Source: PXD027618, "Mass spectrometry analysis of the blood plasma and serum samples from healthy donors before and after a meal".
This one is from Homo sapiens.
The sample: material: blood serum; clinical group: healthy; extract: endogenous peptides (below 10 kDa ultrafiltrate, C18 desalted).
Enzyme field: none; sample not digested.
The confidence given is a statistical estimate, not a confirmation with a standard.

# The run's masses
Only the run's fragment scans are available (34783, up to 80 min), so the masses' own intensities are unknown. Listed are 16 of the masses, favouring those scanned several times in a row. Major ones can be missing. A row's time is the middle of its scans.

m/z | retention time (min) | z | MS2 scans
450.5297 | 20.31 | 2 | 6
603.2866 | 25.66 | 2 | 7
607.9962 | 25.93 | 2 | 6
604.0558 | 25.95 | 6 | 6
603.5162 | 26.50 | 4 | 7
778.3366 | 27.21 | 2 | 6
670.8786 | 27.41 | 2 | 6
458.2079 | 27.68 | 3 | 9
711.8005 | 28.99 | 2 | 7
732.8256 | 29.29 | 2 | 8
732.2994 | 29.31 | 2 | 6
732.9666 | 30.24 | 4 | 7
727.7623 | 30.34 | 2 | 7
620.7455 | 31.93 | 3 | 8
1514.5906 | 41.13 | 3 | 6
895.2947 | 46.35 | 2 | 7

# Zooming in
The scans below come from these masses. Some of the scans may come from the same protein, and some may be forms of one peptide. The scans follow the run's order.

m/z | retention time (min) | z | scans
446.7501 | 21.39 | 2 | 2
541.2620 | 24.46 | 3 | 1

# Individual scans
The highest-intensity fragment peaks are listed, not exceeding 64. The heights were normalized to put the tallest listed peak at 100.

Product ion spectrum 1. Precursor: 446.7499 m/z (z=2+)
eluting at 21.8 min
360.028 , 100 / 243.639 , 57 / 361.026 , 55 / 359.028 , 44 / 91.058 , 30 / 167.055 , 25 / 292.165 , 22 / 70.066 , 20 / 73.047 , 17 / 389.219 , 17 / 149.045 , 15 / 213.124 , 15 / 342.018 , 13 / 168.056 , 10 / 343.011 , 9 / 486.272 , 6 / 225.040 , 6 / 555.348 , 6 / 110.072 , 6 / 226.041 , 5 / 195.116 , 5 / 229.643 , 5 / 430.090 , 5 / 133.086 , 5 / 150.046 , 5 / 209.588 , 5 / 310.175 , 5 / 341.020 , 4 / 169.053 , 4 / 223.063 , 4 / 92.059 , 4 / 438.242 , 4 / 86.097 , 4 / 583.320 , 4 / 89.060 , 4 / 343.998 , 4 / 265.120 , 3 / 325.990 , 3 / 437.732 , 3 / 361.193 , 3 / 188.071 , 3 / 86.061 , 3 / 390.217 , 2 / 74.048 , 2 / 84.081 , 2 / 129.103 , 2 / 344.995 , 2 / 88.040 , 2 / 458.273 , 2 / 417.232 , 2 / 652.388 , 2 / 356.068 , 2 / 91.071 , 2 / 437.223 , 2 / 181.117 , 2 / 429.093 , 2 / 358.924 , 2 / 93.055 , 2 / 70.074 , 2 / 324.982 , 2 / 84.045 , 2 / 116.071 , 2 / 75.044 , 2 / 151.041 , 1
Interpreted peaks: none made
Assignment: no confident match

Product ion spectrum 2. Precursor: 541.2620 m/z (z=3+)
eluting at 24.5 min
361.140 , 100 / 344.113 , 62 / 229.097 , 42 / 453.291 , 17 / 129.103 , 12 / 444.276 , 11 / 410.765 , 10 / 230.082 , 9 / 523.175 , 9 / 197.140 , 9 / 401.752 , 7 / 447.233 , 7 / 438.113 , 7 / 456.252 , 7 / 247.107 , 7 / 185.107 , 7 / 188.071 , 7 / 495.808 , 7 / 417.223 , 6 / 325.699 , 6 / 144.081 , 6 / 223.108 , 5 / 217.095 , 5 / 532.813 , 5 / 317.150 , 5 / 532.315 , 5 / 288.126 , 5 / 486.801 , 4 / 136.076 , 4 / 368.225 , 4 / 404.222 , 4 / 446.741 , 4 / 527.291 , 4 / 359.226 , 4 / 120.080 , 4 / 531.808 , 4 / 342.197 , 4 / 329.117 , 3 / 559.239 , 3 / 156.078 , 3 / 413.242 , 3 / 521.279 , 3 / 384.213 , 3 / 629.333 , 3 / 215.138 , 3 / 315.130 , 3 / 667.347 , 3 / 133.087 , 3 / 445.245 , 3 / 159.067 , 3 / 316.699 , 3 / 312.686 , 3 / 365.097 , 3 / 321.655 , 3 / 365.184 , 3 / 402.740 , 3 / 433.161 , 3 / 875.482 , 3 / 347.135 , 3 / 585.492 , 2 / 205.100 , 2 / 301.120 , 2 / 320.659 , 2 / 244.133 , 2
Interpreted peaks: none made
Assignment: unknown

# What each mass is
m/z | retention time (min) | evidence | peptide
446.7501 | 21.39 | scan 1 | not assigned
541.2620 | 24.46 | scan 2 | not assigned